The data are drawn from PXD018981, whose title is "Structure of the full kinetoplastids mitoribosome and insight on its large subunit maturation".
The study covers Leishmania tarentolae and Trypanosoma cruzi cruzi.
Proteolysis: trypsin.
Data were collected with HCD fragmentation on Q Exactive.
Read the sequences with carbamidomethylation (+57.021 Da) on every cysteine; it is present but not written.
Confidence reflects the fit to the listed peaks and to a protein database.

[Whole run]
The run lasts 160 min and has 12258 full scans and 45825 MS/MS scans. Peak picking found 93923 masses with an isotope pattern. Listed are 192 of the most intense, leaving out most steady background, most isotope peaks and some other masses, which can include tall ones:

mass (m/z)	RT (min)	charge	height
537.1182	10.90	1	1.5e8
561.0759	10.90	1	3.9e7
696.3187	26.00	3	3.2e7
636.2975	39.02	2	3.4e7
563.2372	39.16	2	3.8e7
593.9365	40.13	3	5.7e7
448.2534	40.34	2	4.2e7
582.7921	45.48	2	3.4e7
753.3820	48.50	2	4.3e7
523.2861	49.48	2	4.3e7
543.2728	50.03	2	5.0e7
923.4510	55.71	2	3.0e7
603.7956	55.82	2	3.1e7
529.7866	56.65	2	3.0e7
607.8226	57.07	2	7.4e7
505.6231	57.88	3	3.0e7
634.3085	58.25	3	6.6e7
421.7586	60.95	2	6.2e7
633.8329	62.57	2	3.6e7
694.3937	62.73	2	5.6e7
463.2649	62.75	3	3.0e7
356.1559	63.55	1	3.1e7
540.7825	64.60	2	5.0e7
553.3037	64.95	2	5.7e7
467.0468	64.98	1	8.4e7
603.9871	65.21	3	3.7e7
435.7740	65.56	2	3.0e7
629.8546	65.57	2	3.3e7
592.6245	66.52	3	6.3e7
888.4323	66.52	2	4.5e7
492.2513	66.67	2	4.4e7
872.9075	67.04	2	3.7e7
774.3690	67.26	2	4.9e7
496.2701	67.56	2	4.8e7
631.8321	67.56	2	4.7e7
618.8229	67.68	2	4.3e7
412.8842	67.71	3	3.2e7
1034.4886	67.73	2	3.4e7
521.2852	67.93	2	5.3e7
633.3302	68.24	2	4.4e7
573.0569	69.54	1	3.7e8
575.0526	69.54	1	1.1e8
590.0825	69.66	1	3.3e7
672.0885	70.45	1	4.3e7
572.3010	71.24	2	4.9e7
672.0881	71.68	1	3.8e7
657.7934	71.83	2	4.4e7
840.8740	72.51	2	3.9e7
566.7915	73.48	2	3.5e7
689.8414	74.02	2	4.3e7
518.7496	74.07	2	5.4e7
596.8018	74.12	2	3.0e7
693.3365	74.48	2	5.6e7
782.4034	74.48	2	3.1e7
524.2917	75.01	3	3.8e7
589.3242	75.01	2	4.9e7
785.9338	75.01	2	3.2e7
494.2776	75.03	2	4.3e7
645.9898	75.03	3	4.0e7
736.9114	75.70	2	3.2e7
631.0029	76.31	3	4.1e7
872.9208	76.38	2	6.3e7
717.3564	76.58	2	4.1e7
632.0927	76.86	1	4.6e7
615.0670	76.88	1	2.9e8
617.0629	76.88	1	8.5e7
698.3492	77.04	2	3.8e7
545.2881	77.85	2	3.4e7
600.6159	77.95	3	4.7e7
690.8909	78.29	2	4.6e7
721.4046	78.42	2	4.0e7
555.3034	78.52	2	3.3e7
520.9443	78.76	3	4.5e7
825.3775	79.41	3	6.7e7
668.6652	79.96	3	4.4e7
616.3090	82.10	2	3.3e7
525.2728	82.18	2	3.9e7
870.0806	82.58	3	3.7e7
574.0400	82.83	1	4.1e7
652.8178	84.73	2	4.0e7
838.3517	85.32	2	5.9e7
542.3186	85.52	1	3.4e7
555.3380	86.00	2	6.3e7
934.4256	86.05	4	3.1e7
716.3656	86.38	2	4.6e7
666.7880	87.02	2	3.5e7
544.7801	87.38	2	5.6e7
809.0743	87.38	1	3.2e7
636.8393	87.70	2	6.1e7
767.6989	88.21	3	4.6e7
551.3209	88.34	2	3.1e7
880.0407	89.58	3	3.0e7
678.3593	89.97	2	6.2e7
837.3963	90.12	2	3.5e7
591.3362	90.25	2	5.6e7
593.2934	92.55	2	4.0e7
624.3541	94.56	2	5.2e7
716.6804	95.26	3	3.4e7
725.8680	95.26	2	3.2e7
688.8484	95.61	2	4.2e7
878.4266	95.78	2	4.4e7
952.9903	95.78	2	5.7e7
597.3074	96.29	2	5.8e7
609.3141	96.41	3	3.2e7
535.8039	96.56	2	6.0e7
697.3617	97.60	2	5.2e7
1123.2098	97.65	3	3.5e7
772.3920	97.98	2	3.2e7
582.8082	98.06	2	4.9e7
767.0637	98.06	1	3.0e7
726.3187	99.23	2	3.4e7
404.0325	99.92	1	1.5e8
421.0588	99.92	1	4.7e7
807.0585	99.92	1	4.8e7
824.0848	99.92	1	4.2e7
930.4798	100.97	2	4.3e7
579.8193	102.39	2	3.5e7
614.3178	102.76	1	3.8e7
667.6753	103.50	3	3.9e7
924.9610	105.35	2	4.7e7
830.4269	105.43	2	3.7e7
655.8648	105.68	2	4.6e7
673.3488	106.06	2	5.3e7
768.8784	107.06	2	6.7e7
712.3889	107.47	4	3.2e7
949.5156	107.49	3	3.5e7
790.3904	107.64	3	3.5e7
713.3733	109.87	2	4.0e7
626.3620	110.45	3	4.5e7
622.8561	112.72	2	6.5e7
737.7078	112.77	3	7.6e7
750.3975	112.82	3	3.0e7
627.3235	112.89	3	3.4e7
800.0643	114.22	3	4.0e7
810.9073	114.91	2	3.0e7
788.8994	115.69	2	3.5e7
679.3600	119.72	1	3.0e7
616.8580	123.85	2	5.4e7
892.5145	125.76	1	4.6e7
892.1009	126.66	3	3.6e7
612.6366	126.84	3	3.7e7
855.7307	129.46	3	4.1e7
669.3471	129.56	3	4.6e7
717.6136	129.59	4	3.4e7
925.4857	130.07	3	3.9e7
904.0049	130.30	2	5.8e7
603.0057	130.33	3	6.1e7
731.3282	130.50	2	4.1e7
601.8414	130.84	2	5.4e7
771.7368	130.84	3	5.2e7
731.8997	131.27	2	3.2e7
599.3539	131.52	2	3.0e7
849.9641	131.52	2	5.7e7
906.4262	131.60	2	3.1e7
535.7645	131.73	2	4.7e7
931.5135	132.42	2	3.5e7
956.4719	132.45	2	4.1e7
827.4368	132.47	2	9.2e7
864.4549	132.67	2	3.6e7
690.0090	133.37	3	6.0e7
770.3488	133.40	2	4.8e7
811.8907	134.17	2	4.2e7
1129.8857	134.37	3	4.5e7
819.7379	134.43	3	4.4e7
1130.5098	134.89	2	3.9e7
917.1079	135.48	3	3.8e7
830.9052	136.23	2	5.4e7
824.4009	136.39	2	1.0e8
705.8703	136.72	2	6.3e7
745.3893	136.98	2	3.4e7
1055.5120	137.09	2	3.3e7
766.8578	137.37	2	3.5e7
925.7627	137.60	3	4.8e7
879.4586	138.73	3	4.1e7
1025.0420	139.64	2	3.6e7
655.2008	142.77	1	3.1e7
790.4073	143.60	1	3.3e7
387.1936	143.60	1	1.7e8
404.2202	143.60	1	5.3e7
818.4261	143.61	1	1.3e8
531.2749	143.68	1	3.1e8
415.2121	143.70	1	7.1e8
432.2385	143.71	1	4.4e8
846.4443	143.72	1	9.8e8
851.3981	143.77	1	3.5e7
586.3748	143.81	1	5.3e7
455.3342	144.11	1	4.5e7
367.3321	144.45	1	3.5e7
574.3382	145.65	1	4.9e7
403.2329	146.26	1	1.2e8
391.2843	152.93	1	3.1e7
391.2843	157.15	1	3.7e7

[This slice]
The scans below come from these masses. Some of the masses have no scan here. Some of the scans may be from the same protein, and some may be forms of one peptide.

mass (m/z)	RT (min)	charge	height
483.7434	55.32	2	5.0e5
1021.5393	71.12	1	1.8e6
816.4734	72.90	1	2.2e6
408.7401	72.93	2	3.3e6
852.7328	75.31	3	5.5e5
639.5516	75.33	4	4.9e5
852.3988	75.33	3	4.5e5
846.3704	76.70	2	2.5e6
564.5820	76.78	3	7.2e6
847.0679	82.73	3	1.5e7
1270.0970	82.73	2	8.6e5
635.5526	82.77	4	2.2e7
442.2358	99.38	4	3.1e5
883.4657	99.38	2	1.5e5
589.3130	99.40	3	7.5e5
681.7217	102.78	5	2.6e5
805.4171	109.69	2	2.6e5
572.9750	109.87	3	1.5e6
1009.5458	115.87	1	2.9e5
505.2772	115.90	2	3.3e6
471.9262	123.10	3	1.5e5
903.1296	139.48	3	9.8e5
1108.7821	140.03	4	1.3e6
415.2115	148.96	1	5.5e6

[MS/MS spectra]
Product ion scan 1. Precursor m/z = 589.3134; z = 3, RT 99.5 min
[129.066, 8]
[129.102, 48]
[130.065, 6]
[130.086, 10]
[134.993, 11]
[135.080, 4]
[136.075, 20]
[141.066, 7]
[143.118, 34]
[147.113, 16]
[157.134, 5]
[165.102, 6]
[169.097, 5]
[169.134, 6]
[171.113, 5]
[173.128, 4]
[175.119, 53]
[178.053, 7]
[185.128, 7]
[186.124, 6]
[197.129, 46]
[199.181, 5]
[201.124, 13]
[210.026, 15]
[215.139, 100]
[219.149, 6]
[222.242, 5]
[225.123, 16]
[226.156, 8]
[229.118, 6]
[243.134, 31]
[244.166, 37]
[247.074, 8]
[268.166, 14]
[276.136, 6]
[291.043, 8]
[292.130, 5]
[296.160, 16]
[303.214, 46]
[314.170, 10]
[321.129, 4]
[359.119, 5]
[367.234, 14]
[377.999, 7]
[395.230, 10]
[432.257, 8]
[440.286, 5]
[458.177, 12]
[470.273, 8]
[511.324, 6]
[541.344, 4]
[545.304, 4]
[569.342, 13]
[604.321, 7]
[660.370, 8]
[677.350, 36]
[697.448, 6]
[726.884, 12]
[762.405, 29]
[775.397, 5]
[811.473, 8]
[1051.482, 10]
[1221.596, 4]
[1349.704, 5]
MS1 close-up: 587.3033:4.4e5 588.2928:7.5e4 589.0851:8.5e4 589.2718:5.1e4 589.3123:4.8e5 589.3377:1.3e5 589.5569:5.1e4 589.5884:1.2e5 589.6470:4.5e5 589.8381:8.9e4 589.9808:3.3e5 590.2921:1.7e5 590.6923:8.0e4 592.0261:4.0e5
Peptide call: ELAVFQFRDVEEKR
Certainty: almost certain, 99%
Source protein: Uncharacterized protein (LtaPh_2409100, A0A640KI98)
Interpreted peaks:
[129.066, 8] = none
[129.102, 48] = none
[130.065, 6] = none
[130.086, 10] = none
[134.993, 11] = none
[135.080, 4] = none
[136.075, 20] = none
[141.066, 7] = none
[143.118, 34] = internal-AV-CO
[147.113, 16] = none
[157.134, 5] = internal-LA-CO
[165.102, 6] = none
[169.097, 5] = none
[169.134, 6] = none
[171.113, 5] = internal-AV
[173.128, 4] = none
[175.119, 53] = y1
[178.053, 7] = none
[185.128, 7] = internal-LA
[186.124, 6] = none
[197.129, 46] = none
[199.181, 5] = none
[201.124, 13] = internal-VE-CO
[210.026, 15] = none
[215.139, 100] = a2
[219.149, 6] = none
[222.242, 5] = none
[225.123, 16] = b2-H2O
[226.156, 8] = none
[229.118, 6] = internal-VE
[243.134, 31] = b2
[244.166, 37] = none
[247.074, 8] = none
[268.166, 14] = none
[276.136, 6] = internal-FQ
[291.043, 8] = none
[292.130, 5] = none
[296.160, 16] = b3-H2O
[303.214, 46] = y2
[314.170, 10] = b3
[321.129, 4] = none
[359.119, 5] = none
[367.234, 14] = none
[377.999, 7] = none
[395.230, 10] = b4-H2O
[432.257, 8] = y3
[440.286, 5] = none
[458.177, 12] = none
[470.273, 8] = none
[511.324, 6] = none
[541.344, 4] = none
[545.304, 4] = none
[569.342, 13] = none
[604.321, 7] = none
[660.370, 8] = y5
[677.350, 36] = y10^2
[697.448, 6] = none
[726.884, 12] = y11^2
[762.405, 29] = y12^2
[775.397, 5] = y6
[811.473, 8] = none
[1051.482, 10] = none
[1221.596, 4] = none
[1349.704, 5] = none

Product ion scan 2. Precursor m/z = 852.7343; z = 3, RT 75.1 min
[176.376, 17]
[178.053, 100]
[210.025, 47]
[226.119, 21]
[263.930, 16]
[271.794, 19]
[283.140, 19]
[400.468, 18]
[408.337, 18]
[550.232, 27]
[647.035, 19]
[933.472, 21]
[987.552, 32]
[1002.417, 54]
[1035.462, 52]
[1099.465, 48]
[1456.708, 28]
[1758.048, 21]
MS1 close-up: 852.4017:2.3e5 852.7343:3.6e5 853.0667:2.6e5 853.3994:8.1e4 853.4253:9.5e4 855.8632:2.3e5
Peptide call: APGGPGSPVKGPGYYAPPMEGEHM(ox)R as its M+1 isotope
Certainty: less likely, 35%
Other possibilities: APGGPGSPVKGPGYYAPPM(ox)EGEHMR as its M+1 isotope, less likely, 25%
Source protein: Uncharacterized protein (LtaPh_2409100, A0A640KI98), if the peptide is right
Interpreted peaks (top candidate):
[176.376, 17] = none
[178.053, 100] = none
[210.025, 47] = none
[226.119, 21] = b3
[263.930, 16] = none
[271.794, 19] = none
[283.140, 19] = b4
[400.468, 18] = none
[408.337, 18] = none
[550.232, 27] = y9^2
[647.035, 19] = none
[933.472, 21] = none
[987.552, 32] = none
[1002.417, 54] = y8
[1035.462, 52] = y9-CH4SO
[1099.465, 48] = y9
[1456.708, 28] = b16
[1758.048, 21] = none

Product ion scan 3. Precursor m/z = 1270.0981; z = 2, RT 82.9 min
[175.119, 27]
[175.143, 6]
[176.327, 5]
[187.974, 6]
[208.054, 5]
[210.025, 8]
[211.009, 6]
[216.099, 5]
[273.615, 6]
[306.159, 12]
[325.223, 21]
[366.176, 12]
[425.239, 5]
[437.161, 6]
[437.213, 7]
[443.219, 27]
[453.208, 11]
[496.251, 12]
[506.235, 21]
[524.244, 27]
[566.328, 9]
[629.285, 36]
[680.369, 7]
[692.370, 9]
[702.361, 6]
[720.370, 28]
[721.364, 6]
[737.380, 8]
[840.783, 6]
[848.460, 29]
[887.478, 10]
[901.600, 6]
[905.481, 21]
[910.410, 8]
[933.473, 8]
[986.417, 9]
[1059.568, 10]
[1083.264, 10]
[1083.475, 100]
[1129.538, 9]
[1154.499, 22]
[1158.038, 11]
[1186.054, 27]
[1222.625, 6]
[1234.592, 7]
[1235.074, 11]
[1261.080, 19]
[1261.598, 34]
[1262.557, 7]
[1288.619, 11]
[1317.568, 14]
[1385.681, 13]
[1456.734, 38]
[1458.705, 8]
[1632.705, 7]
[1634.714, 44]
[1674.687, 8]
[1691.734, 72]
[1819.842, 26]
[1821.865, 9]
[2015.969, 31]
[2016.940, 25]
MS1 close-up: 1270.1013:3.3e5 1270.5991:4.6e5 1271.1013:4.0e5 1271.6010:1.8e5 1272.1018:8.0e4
Peptide call: APGGPGSPVKGPGYYAPPMEGEHMR
Certainty: almost certain, 99%
Source protein: Uncharacterized protein (LtaPh_2409100, A0A640KI98)
Interpreted peaks:
[175.119, 27] = y1
[175.143, 6] = none
[176.327, 5] = none
[187.974, 6] = none
[208.054, 5] = none
[210.025, 8] = none
[211.009, 6] = none
[216.099, 5] = none
[273.615, 6] = none
[306.159, 12] = y2
[325.223, 21] = internal-PVK
[366.176, 12] = internal-PGGPG
[425.239, 5] = none
[437.161, 6] = none
[437.213, 7] = b6
[443.219, 27] = y3
[453.208, 11] = internal-PGGPGS
[496.251, 12] = a7
[506.235, 21] = b7-H2O
[524.244, 27] = b7
[566.328, 9] = internal-PGSPVK
[629.285, 36] = y5
[680.369, 7] = none
[692.370, 9] = a9
[702.361, 6] = b9-H2O
[720.370, 28] = b9
[721.364, 6] = none
[737.380, 8] = none
[840.783, 6] = none
[848.460, 29] = b10
[887.478, 10] = b11-H2O
[901.600, 6] = none
[905.481, 21] = b11
[910.410, 8] = y16^2
[933.473, 8] = none
[986.417, 9] = y8
[1059.568, 10] = b13
[1083.264, 10] = none
[1083.475, 100] = y9
[1129.538, 9] = none
[1154.499, 22] = y10
[1158.038, 11] = none
[1186.054, 27] = y23^2
[1222.625, 6] = b14
[1234.592, 7] = y24^2
[1235.074, 11] = none
[1261.080, 19] = prec-H2O^2
[1261.598, 34] = prec-NH3^2
[1262.557, 7] = none
[1288.619, 11] = none
[1317.568, 14] = y11
[1385.681, 13] = b15
[1456.734, 38] = b16
[1458.705, 8] = none
[1632.705, 7] = none
[1634.714, 44] = y14
[1674.687, 8] = y15-NH3
[1691.734, 72] = y15
[1819.842, 26] = y16
[1821.865, 9] = none
[2015.969, 31] = y18
[2016.940, 25] = none

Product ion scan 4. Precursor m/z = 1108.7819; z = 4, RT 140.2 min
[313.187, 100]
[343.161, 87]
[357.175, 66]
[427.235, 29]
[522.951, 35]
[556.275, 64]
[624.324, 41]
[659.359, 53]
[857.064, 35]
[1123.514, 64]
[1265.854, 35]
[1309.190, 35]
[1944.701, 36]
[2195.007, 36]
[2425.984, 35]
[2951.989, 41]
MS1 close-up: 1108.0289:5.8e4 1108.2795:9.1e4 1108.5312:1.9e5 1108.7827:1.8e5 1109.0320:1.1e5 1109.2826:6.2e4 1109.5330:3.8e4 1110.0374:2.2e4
Peptide call: NVVNELPNPWIDYVTHALPFPDRDAGYPDEYGDIGQWR as its M+3 isotope
Certainty: about even, 55%
Source protein: Uncharacterized protein (LtaPh_2409100, A0A640KI98), if the peptide is right
Interpreted peaks:
[313.187, 100] = b3
[343.161, 87] = internal-VNE
[357.175, 66] = internal-NEL
[427.235, 29] = b4
[522.951, 35] = none
[556.275, 64] = b5
[624.324, 41] = none
[659.359, 53] = y5
[857.064, 35] = none
[1123.514, 64] = y9
[1265.854, 35] = none
[1309.190, 35] = none
[1944.701, 36] = none
[2195.007, 36] = none
[2425.984, 35] = none
[2951.989, 41] = none

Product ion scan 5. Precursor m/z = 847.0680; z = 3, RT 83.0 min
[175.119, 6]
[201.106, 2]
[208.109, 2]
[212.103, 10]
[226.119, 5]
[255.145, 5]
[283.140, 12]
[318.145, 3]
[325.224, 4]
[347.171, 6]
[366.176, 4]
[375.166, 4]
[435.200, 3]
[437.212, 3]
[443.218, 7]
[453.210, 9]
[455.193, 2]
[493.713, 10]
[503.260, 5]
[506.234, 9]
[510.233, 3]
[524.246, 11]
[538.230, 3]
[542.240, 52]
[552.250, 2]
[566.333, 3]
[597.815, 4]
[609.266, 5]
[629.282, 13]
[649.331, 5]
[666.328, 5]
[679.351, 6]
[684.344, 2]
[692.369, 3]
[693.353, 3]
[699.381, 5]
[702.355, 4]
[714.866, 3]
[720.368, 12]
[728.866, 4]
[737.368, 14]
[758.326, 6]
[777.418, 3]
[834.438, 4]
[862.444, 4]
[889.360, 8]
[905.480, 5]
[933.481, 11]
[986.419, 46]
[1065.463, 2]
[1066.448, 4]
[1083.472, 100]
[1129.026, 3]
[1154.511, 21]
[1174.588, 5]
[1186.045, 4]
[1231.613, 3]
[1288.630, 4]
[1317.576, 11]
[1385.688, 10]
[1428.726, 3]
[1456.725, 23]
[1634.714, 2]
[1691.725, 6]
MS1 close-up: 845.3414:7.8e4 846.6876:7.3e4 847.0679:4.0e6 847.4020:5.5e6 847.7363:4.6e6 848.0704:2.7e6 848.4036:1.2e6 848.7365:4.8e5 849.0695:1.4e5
Same neutral mass as scan 3, in a different charge state and at about the same time. The peaks in common include scan 3's y5, y8, y9, y10, y11, y14, y15 and y23^2.
Peptide call: APGGPGSPVKGPGYYAPPMEGEHMR
Certainty: almost certain, 99%
Source protein: Uncharacterized protein (LtaPh_2409100, A0A640KI98)
Interpreted peaks:
[175.119, 6] = y1
[201.106, 2] = none
[208.109, 2] = b3-H2O
[212.103, 10] = internal-PGG
[226.119, 5] = b3
[255.145, 5] = a4
[283.140, 12] = b4
[318.145, 3] = internal-PGY
[325.224, 4] = internal-PVK
[347.171, 6] = none
[366.176, 4] = internal-PGGPG
[375.166, 4] = internal-GPGY
[435.200, 3] = none
[437.212, 3] = b6
[443.218, 7] = y3
[453.210, 9] = internal-PGGPGS
[455.193, 2] = internal-GYYA
[493.713, 10] = y8^2
[503.260, 5] = none
[506.234, 9] = b7-H2O
[510.233, 3] = none
[524.246, 11] = b7
[538.230, 3] = none
[542.240, 52] = y9^2
[552.250, 2] = internal-PGYYA
[566.333, 3] = internal-PGSPVK
[597.815, 4] = none
[609.266, 5] = none
[629.282, 13] = y5
[649.331, 5] = none
[666.328, 5] = none
[679.351, 6] = none
[684.344, 2] = b15-H2O^2
[692.369, 3] = a9
[693.353, 3] = b15^2
[699.381, 5] = none
[702.355, 4] = b9-H2O
[714.866, 3] = none
[720.368, 12] = b9
[728.866, 4] = b16^2
[737.368, 14] = none
[758.326, 6] = y6
[777.418, 3] = none
[834.438, 4] = none
[862.444, 4] = none
[889.360, 8] = y7
[905.480, 5] = b11
[933.481, 11] = none
[986.419, 46] = y8
[1065.463, 2] = y9-H2O
[1066.448, 4] = y9-NH3
[1083.472, 100] = y9
[1129.026, 3] = y21^2
[1154.511, 21] = y10
[1174.588, 5] = none
[1186.045, 4] = y23^2
[1231.613, 3] = none
[1288.630, 4] = none
[1317.576, 11] = y11
[1385.688, 10] = b15
[1428.726, 3] = a16
[1456.725, 23] = b16
[1634.714, 2] = y14
[1691.725, 6] = y15

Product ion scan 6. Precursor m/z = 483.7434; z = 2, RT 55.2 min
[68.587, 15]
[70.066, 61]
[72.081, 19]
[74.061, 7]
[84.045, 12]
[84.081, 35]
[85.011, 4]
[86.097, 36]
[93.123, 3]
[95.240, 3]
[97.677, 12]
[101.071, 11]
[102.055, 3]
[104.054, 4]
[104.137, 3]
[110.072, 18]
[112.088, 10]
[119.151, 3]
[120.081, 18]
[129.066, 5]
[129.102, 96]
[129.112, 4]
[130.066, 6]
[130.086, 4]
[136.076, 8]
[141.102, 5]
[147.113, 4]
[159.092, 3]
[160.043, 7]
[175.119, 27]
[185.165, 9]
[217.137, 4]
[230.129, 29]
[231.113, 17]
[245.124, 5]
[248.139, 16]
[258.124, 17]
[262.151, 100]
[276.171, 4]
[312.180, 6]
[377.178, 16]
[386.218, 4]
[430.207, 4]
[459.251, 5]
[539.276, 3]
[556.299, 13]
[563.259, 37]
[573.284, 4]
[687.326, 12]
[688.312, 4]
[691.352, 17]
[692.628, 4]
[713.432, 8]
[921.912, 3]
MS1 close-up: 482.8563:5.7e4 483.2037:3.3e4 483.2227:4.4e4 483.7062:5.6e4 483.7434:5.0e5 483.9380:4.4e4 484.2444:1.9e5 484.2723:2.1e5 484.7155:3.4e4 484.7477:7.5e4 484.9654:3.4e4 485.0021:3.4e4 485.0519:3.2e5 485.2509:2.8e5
Peptide call: QFKWDSR
Certainty: almost certain, 99%
Source protein: Uncharacterized protein (LtaPh_2409100, A0A640KI98)
Interpreted peaks:
[68.587, 15] = none
[70.066, 61] = none
[72.081, 19] = none
[74.061, 7] = none
[84.045, 12] = imm. Q-NH3
[84.081, 35] = imm. K-NH3
[85.011, 4] = none
[86.097, 36] = none
[93.123, 3] = none
[95.240, 3] = none
[97.677, 12] = none
[101.071, 11] = a1
[102.055, 3] = none
[104.054, 4] = none
[104.137, 3] = none
[110.072, 18] = none
[112.088, 10] = imm. R-NH3
[119.151, 3] = none
[120.081, 18] = imm. F
[129.066, 5] = none
[129.102, 96] = none
[129.112, 4] = imm. R
[130.066, 6] = none
[130.086, 4] = none
[136.076, 8] = none
[141.102, 5] = none
[147.113, 4] = none
[159.092, 3] = imm. W
[160.043, 7] = none
[175.119, 27] = y1
[185.165, 9] = none
[217.137, 4] = none
[230.129, 29] = none
[231.113, 17] = none
[245.124, 5] = y2-NH3
[248.139, 16] = a2
[258.124, 17] = b2-H2O
[262.151, 100] = y2
[276.171, 4] = none
[312.180, 6] = none
[377.178, 16] = y3
[386.218, 4] = b3-H2O
[430.207, 4] = internal-KWD
[459.251, 5] = none
[539.276, 3] = none
[556.299, 13] = none
[563.259, 37] = y4
[573.284, 4] = b4-NH3
[687.326, 12] = b5-H2O
[688.312, 4] = b5-NH3
[691.352, 17] = y5
[692.628, 4] = none
[713.432, 8] = none
[921.912, 3] = none

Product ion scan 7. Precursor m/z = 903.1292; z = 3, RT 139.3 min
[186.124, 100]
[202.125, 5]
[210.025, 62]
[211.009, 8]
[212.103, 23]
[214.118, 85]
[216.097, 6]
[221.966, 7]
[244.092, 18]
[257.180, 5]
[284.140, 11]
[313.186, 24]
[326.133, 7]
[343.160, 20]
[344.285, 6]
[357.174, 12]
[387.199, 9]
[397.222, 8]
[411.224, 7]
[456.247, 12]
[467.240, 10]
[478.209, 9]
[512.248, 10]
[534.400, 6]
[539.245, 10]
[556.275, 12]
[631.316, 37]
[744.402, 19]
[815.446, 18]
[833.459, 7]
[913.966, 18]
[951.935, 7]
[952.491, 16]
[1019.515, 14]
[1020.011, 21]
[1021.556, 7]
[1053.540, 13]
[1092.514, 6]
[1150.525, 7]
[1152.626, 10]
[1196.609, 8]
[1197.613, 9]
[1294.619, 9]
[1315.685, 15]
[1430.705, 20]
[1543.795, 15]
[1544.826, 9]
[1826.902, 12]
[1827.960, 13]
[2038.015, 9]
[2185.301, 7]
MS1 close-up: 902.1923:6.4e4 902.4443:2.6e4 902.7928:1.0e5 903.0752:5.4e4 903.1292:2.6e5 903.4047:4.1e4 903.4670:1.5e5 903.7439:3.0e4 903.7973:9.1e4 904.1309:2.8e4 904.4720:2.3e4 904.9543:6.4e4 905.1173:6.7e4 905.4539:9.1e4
Peptide call: NVVNELPNPWIDYVTHALPFPDR as its M+1 isotope
Certainty: almost certain, 99%
Source protein: Uncharacterized protein (LtaPh_2409100, A0A640KI98)
Interpreted peaks:
[186.124, 100] = a2
[202.125, 5] = none
[210.025, 62] = none
[211.009, 8] = none
[212.103, 23] = internal-PN
[214.118, 85] = b2
[216.097, 6] = internal-NE-CO
[221.966, 7] = none
[244.092, 18] = internal-NE
[257.180, 5] = none
[284.140, 11] = internal-PW
[313.186, 24] = b3
[326.133, 7] = none
[343.160, 20] = internal-VNE
[344.285, 6] = none
[357.174, 12] = internal-NEL
[387.199, 9] = y3
[397.222, 8] = internal-PWI
[411.224, 7] = none
[456.247, 12] = internal-VNEL
[467.240, 10] = none
[478.209, 9] = none
[512.248, 10] = internal-PWID
[534.400, 6] = none
[539.245, 10] = b5-NH3
[556.275, 12] = b5
[631.316, 37] = y5
[744.402, 19] = y6
[815.446, 18] = y7
[833.459, 7] = none
[913.966, 18] = y15^2
[951.935, 7] = none
[952.491, 16] = y8
[1019.515, 14] = y17^2
[1020.011, 21] = y17^2 isotope
[1021.556, 7] = none
[1053.540, 13] = y9
[1092.514, 6] = none
[1150.525, 7] = none
[1152.626, 10] = y10
[1196.609, 8] = none
[1197.613, 9] = y20^2
[1294.619, 9] = none
[1315.685, 15] = y11
[1430.705, 20] = y12
[1543.795, 15] = y13
[1544.826, 9] = none
[1826.902, 12] = y15
[1827.960, 13] = none
[2038.015, 9] = y17
[2185.301, 7] = none

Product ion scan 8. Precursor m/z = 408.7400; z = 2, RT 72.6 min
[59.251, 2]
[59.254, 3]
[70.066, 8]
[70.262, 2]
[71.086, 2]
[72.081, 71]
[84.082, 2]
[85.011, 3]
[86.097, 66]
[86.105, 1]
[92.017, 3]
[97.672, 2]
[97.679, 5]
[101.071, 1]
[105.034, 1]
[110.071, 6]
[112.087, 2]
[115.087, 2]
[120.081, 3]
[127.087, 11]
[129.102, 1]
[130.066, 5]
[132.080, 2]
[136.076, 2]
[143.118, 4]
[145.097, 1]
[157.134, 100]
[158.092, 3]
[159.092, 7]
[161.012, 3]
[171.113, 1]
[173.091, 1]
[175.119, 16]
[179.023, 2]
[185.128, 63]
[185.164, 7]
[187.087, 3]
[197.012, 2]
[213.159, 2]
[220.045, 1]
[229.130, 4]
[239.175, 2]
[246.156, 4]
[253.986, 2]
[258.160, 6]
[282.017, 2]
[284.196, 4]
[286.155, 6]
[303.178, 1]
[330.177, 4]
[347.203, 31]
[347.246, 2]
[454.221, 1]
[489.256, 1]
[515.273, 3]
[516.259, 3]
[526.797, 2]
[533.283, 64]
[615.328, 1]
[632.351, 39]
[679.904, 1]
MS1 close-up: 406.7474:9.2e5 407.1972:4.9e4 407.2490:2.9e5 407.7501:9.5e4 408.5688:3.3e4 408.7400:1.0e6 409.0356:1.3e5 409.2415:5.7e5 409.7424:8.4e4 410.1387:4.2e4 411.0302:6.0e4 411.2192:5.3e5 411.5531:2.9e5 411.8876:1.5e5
Peptide call: ALVWTAR
Certainty: almost certain, 99%
Source protein: Uncharacterized protein (LtaPh_2409100, A0A640KI98)
Interpreted peaks:
[59.251, 2] = none
[59.254, 3] = none
[70.066, 8] = none
[70.262, 2] = none
[71.086, 2] = none
[72.081, 71] = imm. V
[84.082, 2] = none
[85.011, 3] = none
[86.097, 66] = imm. L/I
[86.105, 1] = none
[92.017, 3] = none
[97.672, 2] = none
[97.679, 5] = none
[101.071, 1] = none
[105.034, 1] = none
[110.071, 6] = none
[112.087, 2] = imm. R-NH3
[115.087, 2] = none
[120.081, 3] = none
[127.087, 11] = none
[129.102, 1] = none
[130.066, 5] = none
[132.080, 2] = none
[136.076, 2] = none
[143.118, 4] = none
[145.097, 1] = internal-TA-CO
[157.134, 100] = a2
[158.092, 3] = y1-NH3
[159.092, 7] = imm. W
[161.012, 3] = none
[171.113, 1] = none
[173.091, 1] = internal-TA
[175.119, 16] = y1
[179.023, 2] = none
[185.128, 63] = b2
[185.164, 7] = internal-LV-CO
[187.087, 3] = none
[197.012, 2] = none
[213.159, 2] = internal-LV
[220.045, 1] = none
[229.130, 4] = y2-NH3
[239.175, 2] = none
[246.156, 4] = y2
[253.986, 2] = none
[258.160, 6] = internal-VW-CO
[282.017, 2] = none
[284.196, 4] = b3
[286.155, 6] = internal-VW
[303.178, 1] = none
[330.177, 4] = y3-NH3
[347.203, 31] = y3
[347.246, 2] = none
[454.221, 1] = none
[489.256, 1] = none
[515.273, 3] = y4-H2O
[516.259, 3] = y4-NH3
[526.797, 2] = none
[533.283, 64] = y4
[615.328, 1] = y5-NH3
[632.351, 39] = y5
[679.904, 1] = none

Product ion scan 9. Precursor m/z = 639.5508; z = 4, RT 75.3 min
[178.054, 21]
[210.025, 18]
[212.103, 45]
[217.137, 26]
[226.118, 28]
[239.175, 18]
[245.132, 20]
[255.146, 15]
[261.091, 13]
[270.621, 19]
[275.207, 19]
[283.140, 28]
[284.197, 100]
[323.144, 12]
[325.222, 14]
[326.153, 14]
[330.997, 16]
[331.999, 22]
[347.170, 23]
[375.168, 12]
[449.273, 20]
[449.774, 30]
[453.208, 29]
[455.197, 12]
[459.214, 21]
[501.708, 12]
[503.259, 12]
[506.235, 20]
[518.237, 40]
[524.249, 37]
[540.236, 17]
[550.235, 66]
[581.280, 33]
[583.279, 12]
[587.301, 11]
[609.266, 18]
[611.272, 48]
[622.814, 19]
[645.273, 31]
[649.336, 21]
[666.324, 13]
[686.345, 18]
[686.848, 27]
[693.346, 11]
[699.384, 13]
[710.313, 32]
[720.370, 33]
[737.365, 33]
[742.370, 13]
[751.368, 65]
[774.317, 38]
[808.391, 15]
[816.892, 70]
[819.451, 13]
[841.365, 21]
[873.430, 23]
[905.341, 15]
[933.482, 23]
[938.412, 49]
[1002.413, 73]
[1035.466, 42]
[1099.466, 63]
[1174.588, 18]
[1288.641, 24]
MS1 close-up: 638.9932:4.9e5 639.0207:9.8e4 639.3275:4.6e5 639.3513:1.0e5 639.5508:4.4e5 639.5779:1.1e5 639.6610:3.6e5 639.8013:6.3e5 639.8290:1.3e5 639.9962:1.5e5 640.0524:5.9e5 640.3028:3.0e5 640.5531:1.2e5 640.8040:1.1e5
Compared with scan 5, the neutral mass is about 15.99 Da heavier. The peaks in common include scan 5's b3, b4, b7, b9 and b15^2. Moved by the same mass, divided by the ion's charge: that scan's y3 to 459.214, y5 to 645.273, y6 to 774.317, y8 to 1002.413, y8^2 to 501.708.
Peptide call: APGGPGSPVKGPGYYAPPMEGEHM(ox)R
Certainty: highly likely, 90%
Source protein: Uncharacterized protein (LtaPh_2409100, A0A640KI98)
Interpreted peaks:
[178.054, 21] = none
[210.025, 18] = none
[212.103, 45] = internal-PGG
[217.137, 26] = none
[226.118, 28] = b3
[239.175, 18] = none
[245.132, 20] = none
[255.146, 15] = a4
[261.091, 13] = none
[270.621, 19] = none
[275.207, 19] = none
[283.140, 28] = b4
[284.197, 100] = none
[323.144, 12] = y5^2
[325.222, 14] = internal-PVK
[326.153, 14] = internal-PPM
[330.997, 16] = none
[331.999, 22] = none
[347.170, 23] = none
[375.168, 12] = internal-GPGY
[449.273, 20] = none
[449.774, 30] = none
[453.208, 29] = internal-PGGPGS
[455.197, 12] = internal-PPME
[459.214, 21] = y3
[501.708, 12] = y8^2
[503.259, 12] = none
[506.235, 20] = b7-H2O
[518.237, 40] = y9-CH4SO^2
[524.249, 37] = b7
[540.236, 17] = none
[550.235, 66] = y9^2
[581.280, 33] = y5-CH4SO
[583.279, 12] = none
[587.301, 11] = none
[609.266, 18] = none
[611.272, 48] = none
[622.814, 19] = none
[645.273, 31] = y5
[649.336, 21] = none
[666.324, 13] = none
[686.345, 18] = none
[686.848, 27] = none
[693.346, 11] = b15^2
[699.384, 13] = none
[710.313, 32] = none
[720.370, 33] = b9
[737.365, 33] = none
[742.370, 13] = none
[751.368, 65] = none
[774.317, 38] = y6
[808.391, 15] = none
[816.892, 70] = none
[819.451, 13] = none
[841.365, 21] = y7-CH4SO
[873.430, 23] = none
[905.341, 15] = none
[933.482, 23] = none
[938.412, 49] = y8-CH4SO
[1002.413, 73] = y8
[1035.466, 42] = y9-CH4SO
[1099.466, 63] = y9
[1174.588, 18] = none
[1288.641, 24] = none

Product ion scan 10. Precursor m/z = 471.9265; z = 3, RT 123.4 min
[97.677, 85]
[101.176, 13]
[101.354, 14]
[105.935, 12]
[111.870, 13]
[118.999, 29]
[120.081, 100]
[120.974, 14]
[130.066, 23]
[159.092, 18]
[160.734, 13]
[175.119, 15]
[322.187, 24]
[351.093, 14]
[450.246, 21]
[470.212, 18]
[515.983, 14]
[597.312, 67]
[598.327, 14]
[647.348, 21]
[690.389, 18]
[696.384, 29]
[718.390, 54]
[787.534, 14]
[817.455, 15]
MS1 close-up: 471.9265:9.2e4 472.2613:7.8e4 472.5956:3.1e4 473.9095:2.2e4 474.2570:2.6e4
Peptide call: TFRELAVFQFR
Certainty: almost certain, 99%
Source protein: Uncharacterized protein (LtaPh_2409100, A0A640KI98)
Interpreted peaks:
[97.677, 85] = none
[101.176, 13] = none
[101.354, 14] = none
[105.935, 12] = none
[111.870, 13] = none
[118.999, 29] = none
[120.081, 100] = imm. F
[120.974, 14] = none
[130.066, 23] = none
[159.092, 18] = none
[160.734, 13] = none
[175.119, 15] = y1
[322.187, 24] = y2
[351.093, 14] = none
[450.246, 21] = y3
[470.212, 18] = none
[515.983, 14] = none
[597.312, 67] = y4
[598.327, 14] = none
[647.348, 21] = b5
[690.389, 18] = a6
[696.384, 29] = y5
[718.390, 54] = b6
[787.534, 14] = none
[817.455, 15] = b7

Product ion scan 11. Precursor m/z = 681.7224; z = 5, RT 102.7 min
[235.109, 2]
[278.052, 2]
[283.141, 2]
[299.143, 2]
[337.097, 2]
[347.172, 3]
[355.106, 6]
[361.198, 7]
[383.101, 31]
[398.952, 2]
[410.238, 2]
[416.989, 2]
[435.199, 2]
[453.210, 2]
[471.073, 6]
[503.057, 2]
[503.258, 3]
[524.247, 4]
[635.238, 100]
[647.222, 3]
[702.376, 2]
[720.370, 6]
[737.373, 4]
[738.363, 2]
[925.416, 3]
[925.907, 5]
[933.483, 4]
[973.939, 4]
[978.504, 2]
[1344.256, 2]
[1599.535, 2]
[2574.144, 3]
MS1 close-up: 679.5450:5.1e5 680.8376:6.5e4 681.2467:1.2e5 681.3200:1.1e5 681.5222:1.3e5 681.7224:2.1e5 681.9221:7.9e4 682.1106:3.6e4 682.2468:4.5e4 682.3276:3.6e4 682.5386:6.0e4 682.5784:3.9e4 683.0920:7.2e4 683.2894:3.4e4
Peptide call: APGGPGSPVKGPGYYAPPMEGEHMRGYTAEWR as its M+2 isotope
Certainty: about even, 60%
Source protein: Uncharacterized protein (LtaPh_2409100, A0A640KI98), if the peptide is right
Interpreted peaks:
[235.109, 2] = none
[278.052, 2] = none
[283.141, 2] = b4
[299.143, 2] = none
[337.097, 2] = none
[347.172, 3] = none
[355.106, 6] = none
[361.198, 7] = y2
[383.101, 31] = none
[398.952, 2] = none
[410.238, 2] = none
[416.989, 2] = none
[435.199, 2] = none
[453.210, 2] = none
[471.073, 6] = none
[503.057, 2] = none
[503.258, 3] = none
[524.247, 4] = b7
[635.238, 100] = none
[647.222, 3] = none
[702.376, 2] = none
[720.370, 6] = b9
[737.373, 4] = none
[738.363, 2] = none
[925.416, 3] = y15^2
[925.907, 5] = none
[933.483, 4] = none
[973.939, 4] = y16^2
[978.504, 2] = none
[1344.256, 2] = none
[1599.535, 2] = none
[2574.144, 3] = none

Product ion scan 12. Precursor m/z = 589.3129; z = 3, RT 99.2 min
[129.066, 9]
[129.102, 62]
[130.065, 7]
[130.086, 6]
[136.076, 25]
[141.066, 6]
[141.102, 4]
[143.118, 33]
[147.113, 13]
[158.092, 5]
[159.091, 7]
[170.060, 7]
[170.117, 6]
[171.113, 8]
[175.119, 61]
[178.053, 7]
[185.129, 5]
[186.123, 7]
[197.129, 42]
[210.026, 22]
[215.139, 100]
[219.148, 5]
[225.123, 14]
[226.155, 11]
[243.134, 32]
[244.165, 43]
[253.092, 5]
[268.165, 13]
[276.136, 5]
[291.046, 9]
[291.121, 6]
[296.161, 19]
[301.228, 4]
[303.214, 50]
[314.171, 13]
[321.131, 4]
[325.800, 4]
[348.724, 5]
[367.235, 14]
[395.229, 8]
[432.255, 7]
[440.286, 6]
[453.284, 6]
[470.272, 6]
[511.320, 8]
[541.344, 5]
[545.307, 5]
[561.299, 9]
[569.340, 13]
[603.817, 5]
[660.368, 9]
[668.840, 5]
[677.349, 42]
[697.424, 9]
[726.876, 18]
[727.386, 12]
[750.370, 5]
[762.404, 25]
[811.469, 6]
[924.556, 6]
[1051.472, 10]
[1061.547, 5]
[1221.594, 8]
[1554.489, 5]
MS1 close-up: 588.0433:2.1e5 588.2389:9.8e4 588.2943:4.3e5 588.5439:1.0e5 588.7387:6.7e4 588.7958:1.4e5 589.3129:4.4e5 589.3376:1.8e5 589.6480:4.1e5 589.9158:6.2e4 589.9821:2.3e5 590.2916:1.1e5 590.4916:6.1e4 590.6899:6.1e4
The same precursor as scan 1 and at about the same time. Shared peaks include that scan's b2, b3, y1, y2, y3, y5, y10^2 and y12^2.
Peptide call: ELAVFQFRDVEEKR
Certainty: almost certain, 99%
Source protein: Uncharacterized protein (LtaPh_2409100, A0A640KI98)
Interpreted peaks:
[129.066, 9] = none
[129.102, 62] = none
[130.065, 7] = none
[130.086, 6] = none
[136.076, 25] = none
[141.066, 6] = none
[141.102, 4] = none
[143.118, 33] = internal-AV-CO
[147.113, 13] = none
[158.092, 5] = y1-NH3
[159.091, 7] = none
[170.060, 7] = none
[170.117, 6] = none
[171.113, 8] = internal-AV
[175.119, 61] = y1
[178.053, 7] = none
[185.129, 5] = internal-LA
[186.123, 7] = none
[197.129, 42] = none
[210.026, 22] = none
[215.139, 100] = a2
[219.148, 5] = none
[225.123, 14] = b2-H2O
[226.155, 11] = none
[243.134, 32] = b2
[244.165, 43] = none
[253.092, 5] = none
[268.165, 13] = none
[276.136, 5] = internal-FQ
[291.046, 9] = none
[291.121, 6] = none
[296.161, 19] = b3-H2O
[301.228, 4] = none
[303.214, 50] = y2
[314.171, 13] = b3
[321.131, 4] = none
[325.800, 4] = none
[348.724, 5] = none
[367.235, 14] = none
[395.229, 8] = b4-H2O
[432.255, 7] = y3
[440.286, 6] = none
[453.284, 6] = none
[470.272, 6] = none
[511.320, 8] = none
[541.344, 5] = none
[545.307, 5] = none
[561.299, 9] = y4
[569.340, 13] = none
[603.817, 5] = y9^2
[660.368, 9] = y5
[668.840, 5] = y10-NH3^2
[677.349, 42] = y10^2
[697.424, 9] = none
[726.876, 18] = none
[727.386, 12] = none
[750.370, 5] = none
[762.404, 25] = y12^2
[811.469, 6] = none
[924.556, 6] = none
[1051.472, 10] = none
[1061.547, 5] = y8-NH3
[1221.594, 8] = none
[1554.489, 5] = none

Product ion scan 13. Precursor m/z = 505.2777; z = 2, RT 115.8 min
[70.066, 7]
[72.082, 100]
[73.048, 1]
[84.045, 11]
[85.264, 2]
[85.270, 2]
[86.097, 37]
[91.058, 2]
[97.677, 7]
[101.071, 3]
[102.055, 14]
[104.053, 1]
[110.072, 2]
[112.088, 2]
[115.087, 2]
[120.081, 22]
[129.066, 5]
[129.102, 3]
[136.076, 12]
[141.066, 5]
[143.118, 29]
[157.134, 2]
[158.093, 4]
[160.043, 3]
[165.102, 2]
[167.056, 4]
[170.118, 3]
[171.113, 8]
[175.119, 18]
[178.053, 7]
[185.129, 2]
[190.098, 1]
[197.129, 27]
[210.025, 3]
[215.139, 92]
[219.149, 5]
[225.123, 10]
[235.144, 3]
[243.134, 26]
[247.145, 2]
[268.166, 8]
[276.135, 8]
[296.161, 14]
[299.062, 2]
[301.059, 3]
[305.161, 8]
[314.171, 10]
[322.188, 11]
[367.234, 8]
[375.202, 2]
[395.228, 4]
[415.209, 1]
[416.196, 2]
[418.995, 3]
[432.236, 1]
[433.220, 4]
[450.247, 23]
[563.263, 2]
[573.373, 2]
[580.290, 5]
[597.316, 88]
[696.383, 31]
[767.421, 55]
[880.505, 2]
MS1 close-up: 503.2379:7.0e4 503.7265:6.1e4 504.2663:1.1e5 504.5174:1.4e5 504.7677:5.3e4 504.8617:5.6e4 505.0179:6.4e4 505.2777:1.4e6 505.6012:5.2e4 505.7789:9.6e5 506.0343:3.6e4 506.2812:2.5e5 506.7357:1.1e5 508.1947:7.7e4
Relative to scan 10, this peptide measures about 404.22 Da lighter. Shared peaks include scan 10's y1, y2, y3, y4 and y5. Shifted by that mass: that scan's b5 to 243.134 (b2 here), b6 to 314.171 (b3 here).
Peptide call: ELAVFQFR
Certainty: almost certain, 99%
Source protein: Uncharacterized protein (LtaPh_2409100, A0A640KI98)
Interpreted peaks:
[70.066, 7] = none
[72.082, 100] = imm. V
[73.048, 1] = none
[84.045, 11] = imm. E-H2O
[85.264, 2] = none
[85.270, 2] = none
[86.097, 37] = imm. L/I
[91.058, 2] = none
[97.677, 7] = none
[101.071, 3] = imm. Q
[102.055, 14] = a1
[104.053, 1] = none
[110.072, 2] = none
[112.088, 2] = imm. R-NH3
[115.087, 2] = none
[120.081, 22] = imm. F
[129.066, 5] = none
[129.102, 3] = none
[136.076, 12] = none
[141.066, 5] = none
[143.118, 29] = internal-AV-CO
[157.134, 2] = internal-LA-CO
[158.093, 4] = y1-NH3
[160.043, 3] = none
[165.102, 2] = none
[167.056, 4] = none
[170.118, 3] = none
[171.113, 8] = internal-AV
[175.119, 18] = y1
[178.053, 7] = none
[185.129, 2] = internal-LA
[190.098, 1] = none
[197.129, 27] = none
[210.025, 3] = none
[215.139, 92] = a2
[219.149, 5] = internal-VF-CO
[225.123, 10] = b2-H2O
[235.144, 3] = none
[243.134, 26] = b2
[247.145, 2] = internal-VF
[268.166, 8] = none
[276.135, 8] = internal-FQ
[296.161, 14] = b3-H2O
[299.062, 2] = none
[301.059, 3] = none
[305.161, 8] = y2-NH3
[314.171, 10] = b3
[322.188, 11] = y2
[367.234, 8] = none
[375.202, 2] = internal-VFQ
[395.228, 4] = b4-H2O
[415.209, 1] = none
[416.196, 2] = none
[418.995, 3] = none
[432.236, 1] = y3-H2O
[433.220, 4] = y3-NH3
[450.247, 23] = y3
[563.263, 2] = none
[573.373, 2] = none
[580.290, 5] = y4-NH3
[597.316, 88] = y4
[696.383, 31] = y5
[767.421, 55] = y6
[880.505, 2] = y7

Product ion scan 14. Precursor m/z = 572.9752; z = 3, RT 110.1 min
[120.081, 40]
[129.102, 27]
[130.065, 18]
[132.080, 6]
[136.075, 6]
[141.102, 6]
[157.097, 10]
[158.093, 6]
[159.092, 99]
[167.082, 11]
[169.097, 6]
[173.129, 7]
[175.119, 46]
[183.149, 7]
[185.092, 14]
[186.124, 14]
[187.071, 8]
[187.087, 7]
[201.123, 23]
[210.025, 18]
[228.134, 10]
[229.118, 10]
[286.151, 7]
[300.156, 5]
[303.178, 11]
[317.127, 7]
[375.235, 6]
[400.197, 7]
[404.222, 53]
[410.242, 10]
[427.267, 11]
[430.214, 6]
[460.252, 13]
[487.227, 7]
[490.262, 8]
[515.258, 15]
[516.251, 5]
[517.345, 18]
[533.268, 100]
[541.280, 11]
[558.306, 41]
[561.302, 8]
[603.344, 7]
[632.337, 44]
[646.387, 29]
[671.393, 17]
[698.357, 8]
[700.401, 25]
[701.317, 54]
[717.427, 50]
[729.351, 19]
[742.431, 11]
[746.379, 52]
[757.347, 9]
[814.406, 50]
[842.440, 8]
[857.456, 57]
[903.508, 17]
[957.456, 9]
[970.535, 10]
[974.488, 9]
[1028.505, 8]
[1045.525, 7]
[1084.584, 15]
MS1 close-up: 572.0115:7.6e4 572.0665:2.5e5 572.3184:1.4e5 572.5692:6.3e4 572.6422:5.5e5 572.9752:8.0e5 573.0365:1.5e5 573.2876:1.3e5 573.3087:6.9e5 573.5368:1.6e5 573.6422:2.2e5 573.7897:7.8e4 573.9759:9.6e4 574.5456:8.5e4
Peptide call: RQDSVDLWAELTKR
Certainty: almost certain, 98%
Source protein: Uncharacterized protein (LtaPh_2409100, A0A640KI98)
Interpreted peaks:
[120.081, 40] = none
[129.102, 27] = none
[130.065, 18] = none
[132.080, 6] = none
[136.075, 6] = none
[141.102, 6] = none
[157.097, 10] = none
[158.093, 6] = y1-NH3
[159.092, 99] = imm. W
[167.082, 11] = none
[169.097, 6] = none
[173.129, 7] = none
[175.119, 46] = y1
[183.149, 7] = none
[185.092, 14] = none
[186.124, 14] = none
[187.071, 8] = none
[187.087, 7] = none
[201.123, 23] = none
[210.025, 18] = none
[228.134, 10] = none
[229.118, 10] = none
[286.151, 7] = none
[300.156, 5] = none
[303.178, 11] = none
[317.127, 7] = none
[375.235, 6] = none
[400.197, 7] = b3
[404.222, 53] = none
[410.242, 10] = none
[427.267, 11] = none
[430.214, 6] = none
[460.252, 13] = none
[487.227, 7] = b4
[490.262, 8] = none
[515.258, 15] = none
[516.251, 5] = none
[517.345, 18] = y4
[533.268, 100] = none
[541.280, 11] = none
[558.306, 41] = none
[561.302, 8] = none
[603.344, 7] = none
[632.337, 44] = none
[646.387, 29] = y5
[671.393, 17] = none
[698.357, 8] = none
[700.401, 25] = y6-NH3
[701.317, 54] = b6
[717.427, 50] = y6
[729.351, 19] = none
[742.431, 11] = none
[746.379, 52] = none
[757.347, 9] = none
[814.406, 50] = b7
[842.440, 8] = none
[857.456, 57] = none
[903.508, 17] = y7
[957.456, 9] = none
[970.535, 10] = none
[974.488, 9] = none
[1028.505, 8] = none
[1045.525, 7] = none
[1084.584, 15] = none
Probable second peptide in the scan: KLANMLADLNVETQR [z=3] - y2 303.178, b4 427.267, y4 533.268, b5 558.306, y5 632.337, b6 671.393, b7 742.431, y6 746.379, b8 857.456, b9 970.535, y8 974.488, y9 1045.525, b10 1084.584

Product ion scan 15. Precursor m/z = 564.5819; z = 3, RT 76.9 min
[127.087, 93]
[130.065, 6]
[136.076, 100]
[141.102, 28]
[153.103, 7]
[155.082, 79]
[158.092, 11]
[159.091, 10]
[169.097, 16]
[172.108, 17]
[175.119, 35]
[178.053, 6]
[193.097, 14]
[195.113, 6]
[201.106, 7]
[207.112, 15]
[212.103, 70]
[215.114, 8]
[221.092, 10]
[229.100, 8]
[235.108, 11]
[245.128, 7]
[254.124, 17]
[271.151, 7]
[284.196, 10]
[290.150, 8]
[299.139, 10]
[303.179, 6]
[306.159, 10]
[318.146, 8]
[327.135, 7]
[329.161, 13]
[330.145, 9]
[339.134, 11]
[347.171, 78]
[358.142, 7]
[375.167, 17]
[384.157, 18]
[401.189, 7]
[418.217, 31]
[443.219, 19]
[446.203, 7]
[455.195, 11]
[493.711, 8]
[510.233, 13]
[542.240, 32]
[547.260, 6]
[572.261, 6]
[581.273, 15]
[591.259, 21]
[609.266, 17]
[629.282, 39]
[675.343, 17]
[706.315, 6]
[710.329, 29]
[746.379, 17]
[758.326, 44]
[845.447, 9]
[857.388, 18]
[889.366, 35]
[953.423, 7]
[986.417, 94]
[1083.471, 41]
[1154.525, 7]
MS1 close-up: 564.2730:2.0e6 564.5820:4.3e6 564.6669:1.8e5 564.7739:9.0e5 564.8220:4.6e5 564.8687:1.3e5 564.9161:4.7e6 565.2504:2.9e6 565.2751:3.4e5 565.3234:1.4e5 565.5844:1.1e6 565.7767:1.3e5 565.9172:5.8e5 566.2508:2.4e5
Against scan 3, the neutral mass is about 847.46 Da lighter. The peaks in common include that scan's y1, y2, y3, y5, y8 and y9. Shifted by that mass: scan 3's b14 to 375.167 (b4 here), b16 to 609.266 (b6 here).
Peptide call: GPGYYAPPMEGEHMR
Certainty: almost certain, 99%
Source protein: Uncharacterized protein (LtaPh_2409100, A0A640KI98)
Interpreted peaks:
[127.087, 93] = a2
[130.065, 6] = none
[136.076, 100] = imm. Y
[141.102, 28] = internal-AP-CO
[153.103, 7] = none
[155.082, 79] = b2
[158.092, 11] = y1-NH3
[159.091, 10] = none
[169.097, 16] = internal-AP
[172.108, 17] = none
[175.119, 35] = y1
[178.053, 6] = none
[193.097, 14] = internal-GY-CO
[195.113, 6] = internal-PP
[201.106, 7] = internal-PM-CO
[207.112, 15] = internal-YA-CO
[212.103, 70] = b3
[215.114, 8] = none
[221.092, 10] = internal-GY
[229.100, 8] = internal-PM
[235.108, 11] = internal-YA
[245.128, 7] = none
[254.124, 17] = none
[271.151, 7] = none
[284.196, 10] = none
[290.150, 8] = none
[299.139, 10] = internal-YY-CO
[303.179, 6] = none
[306.159, 10] = y2
[318.146, 8] = internal-PGY
[327.135, 7] = internal-YY
[329.161, 13] = none
[330.145, 9] = none
[339.134, 11] = none
[347.171, 78] = a4
[358.142, 7] = internal-PME
[375.167, 17] = b4
[384.157, 18] = internal-GYY
[401.189, 7] = none
[418.217, 31] = none
[443.219, 19] = y3
[446.203, 7] = none
[455.195, 11] = internal-GYYA
[493.711, 8] = y8^2
[510.233, 13] = none
[542.240, 32] = y9^2
[547.260, 6] = none
[572.261, 6] = y4
[581.273, 15] = a6
[591.259, 21] = b6-H2O
[609.266, 17] = b6
[629.282, 39] = y5
[675.343, 17] = none
[706.315, 6] = b7
[710.329, 29] = none
[746.379, 17] = none
[758.326, 44] = y6
[845.447, 9] = none
[857.388, 18] = none
[889.366, 35] = y7
[953.423, 7] = none
[986.417, 94] = y8
[1083.471, 41] = y9
[1154.525, 7] = none

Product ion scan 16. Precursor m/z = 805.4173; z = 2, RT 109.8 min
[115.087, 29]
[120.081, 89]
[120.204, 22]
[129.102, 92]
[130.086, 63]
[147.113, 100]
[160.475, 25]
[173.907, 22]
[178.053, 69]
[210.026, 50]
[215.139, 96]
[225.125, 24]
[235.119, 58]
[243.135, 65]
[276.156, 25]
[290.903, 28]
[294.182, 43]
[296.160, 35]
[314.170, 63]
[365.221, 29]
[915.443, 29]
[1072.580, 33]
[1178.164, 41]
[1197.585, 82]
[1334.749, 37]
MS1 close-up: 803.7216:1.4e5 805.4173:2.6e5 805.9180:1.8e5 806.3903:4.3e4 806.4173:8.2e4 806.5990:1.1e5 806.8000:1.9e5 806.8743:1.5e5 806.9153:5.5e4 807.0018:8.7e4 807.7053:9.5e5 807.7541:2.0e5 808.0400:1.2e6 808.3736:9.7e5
Against scan 12, this peptide measures about 156.10 Da lighter. Recurring here: scan 12's b2 and b3. Moved by the same mass: that scan's y2 to 147.113 (y1 here), y3 to 276.156 (y2 here).
Peptide call: ELAVFQFRDVEEK
Certainty: highly likely, 85%
Source protein: Uncharacterized protein (LtaPh_2409100, A0A640KI98)
Interpreted peaks:
[115.087, 29] = none
[120.081, 89] = imm. F
[120.204, 22] = none
[129.102, 92] = y1-H2O
[130.086, 63] = y1-NH3
[147.113, 100] = y1
[160.475, 25] = none
[173.907, 22] = none
[178.053, 69] = none
[210.026, 50] = none
[215.139, 96] = a2
[225.125, 24] = b2-H2O
[235.119, 58] = none
[243.135, 65] = b2
[276.156, 25] = y2
[290.903, 28] = none
[294.182, 43] = none
[296.160, 35] = b3-H2O
[314.170, 63] = b3
[365.221, 29] = none
[915.443, 29] = none
[1072.580, 33] = none
[1178.164, 41] = none
[1197.585, 82] = y9
[1334.749, 37] = none

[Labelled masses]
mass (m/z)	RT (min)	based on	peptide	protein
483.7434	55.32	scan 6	QFKWDSR	Uncharacterized protein (A0A640KI98)
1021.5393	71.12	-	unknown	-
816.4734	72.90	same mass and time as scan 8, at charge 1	ALVWTAR	Uncharacterized protein (A0A640KI98)
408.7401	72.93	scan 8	ALVWTAR	Uncharacterized protein (A0A640KI98)
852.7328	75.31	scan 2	APGGPGSPVKGPGYYAPPMEGEHM(ox)R as its M+1 isotope (only a guess)	Uncharacterized protein (A0A640KI98), if the peptide is right
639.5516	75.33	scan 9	APGGPGSPVKGPGYYAPPMEGEHM(ox)R	Uncharacterized protein (A0A640KI98)
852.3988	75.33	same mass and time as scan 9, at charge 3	APGGPGSPVKGPGYYAPPMEGEHM(ox)R	Uncharacterized protein (A0A640KI98)
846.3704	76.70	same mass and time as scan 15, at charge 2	GPGYYAPPMEGEHMR	Uncharacterized protein (A0A640KI98)
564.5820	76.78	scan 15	GPGYYAPPMEGEHMR	Uncharacterized protein (A0A640KI98)
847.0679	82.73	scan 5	APGGPGSPVKGPGYYAPPMEGEHMR	Uncharacterized protein (A0A640KI98)
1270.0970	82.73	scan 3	APGGPGSPVKGPGYYAPPMEGEHMR	Uncharacterized protein (A0A640KI98)
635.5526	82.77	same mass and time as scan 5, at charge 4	APGGPGSPVKGPGYYAPPMEGEHMR	Uncharacterized protein (A0A640KI98)
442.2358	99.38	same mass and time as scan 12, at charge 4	ELAVFQFRDVEEKR	Uncharacterized protein (A0A640KI98)
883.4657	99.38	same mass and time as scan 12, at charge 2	ELAVFQFRDVEEKR	Uncharacterized protein (A0A640KI98)
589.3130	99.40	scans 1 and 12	ELAVFQFRDVEEKR	Uncharacterized protein (A0A640KI98)
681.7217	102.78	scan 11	APGGPGSPVKGPGYYAPPMEGEHMRGYTAEWR as its M+2 isotope (uncertain)	Uncharacterized protein (A0A640KI98), if the peptide is right
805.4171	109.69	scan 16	ELAVFQFRDVEEK	Uncharacterized protein (A0A640KI98)
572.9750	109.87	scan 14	RQDSVDLWAELTKR	Uncharacterized protein (A0A640KI98)
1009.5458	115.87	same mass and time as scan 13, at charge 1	ELAVFQFR	Uncharacterized protein (A0A640KI98)
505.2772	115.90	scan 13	ELAVFQFR	Uncharacterized protein (A0A640KI98)
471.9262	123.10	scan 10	TFRELAVFQFR	Uncharacterized protein (A0A640KI98)
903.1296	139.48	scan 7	NVVNELPNPWIDYVTHALPFPDR as its M+1 isotope	Uncharacterized protein (A0A640KI98)
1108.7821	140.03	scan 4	NVVNELPNPWIDYVTHALPFPDRDAGYPDEYGDIGQWR as its M+3 isotope (uncertain)	Uncharacterized protein (A0A640KI98), if the peptide is right
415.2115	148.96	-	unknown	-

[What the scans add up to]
- Scans 1, 3, 5, 6, 7, 8, 9, 10, 12, 13, 14, 15 and 16: 10 peptides of Uncharacterized protein (LtaPh_2409100, A0A640KI98). These scans cover residues 588-594, 605-625, 651-667, 671-693 and 709-733 of its 811 residues. Scans 2, 4 and 11 may belong here too.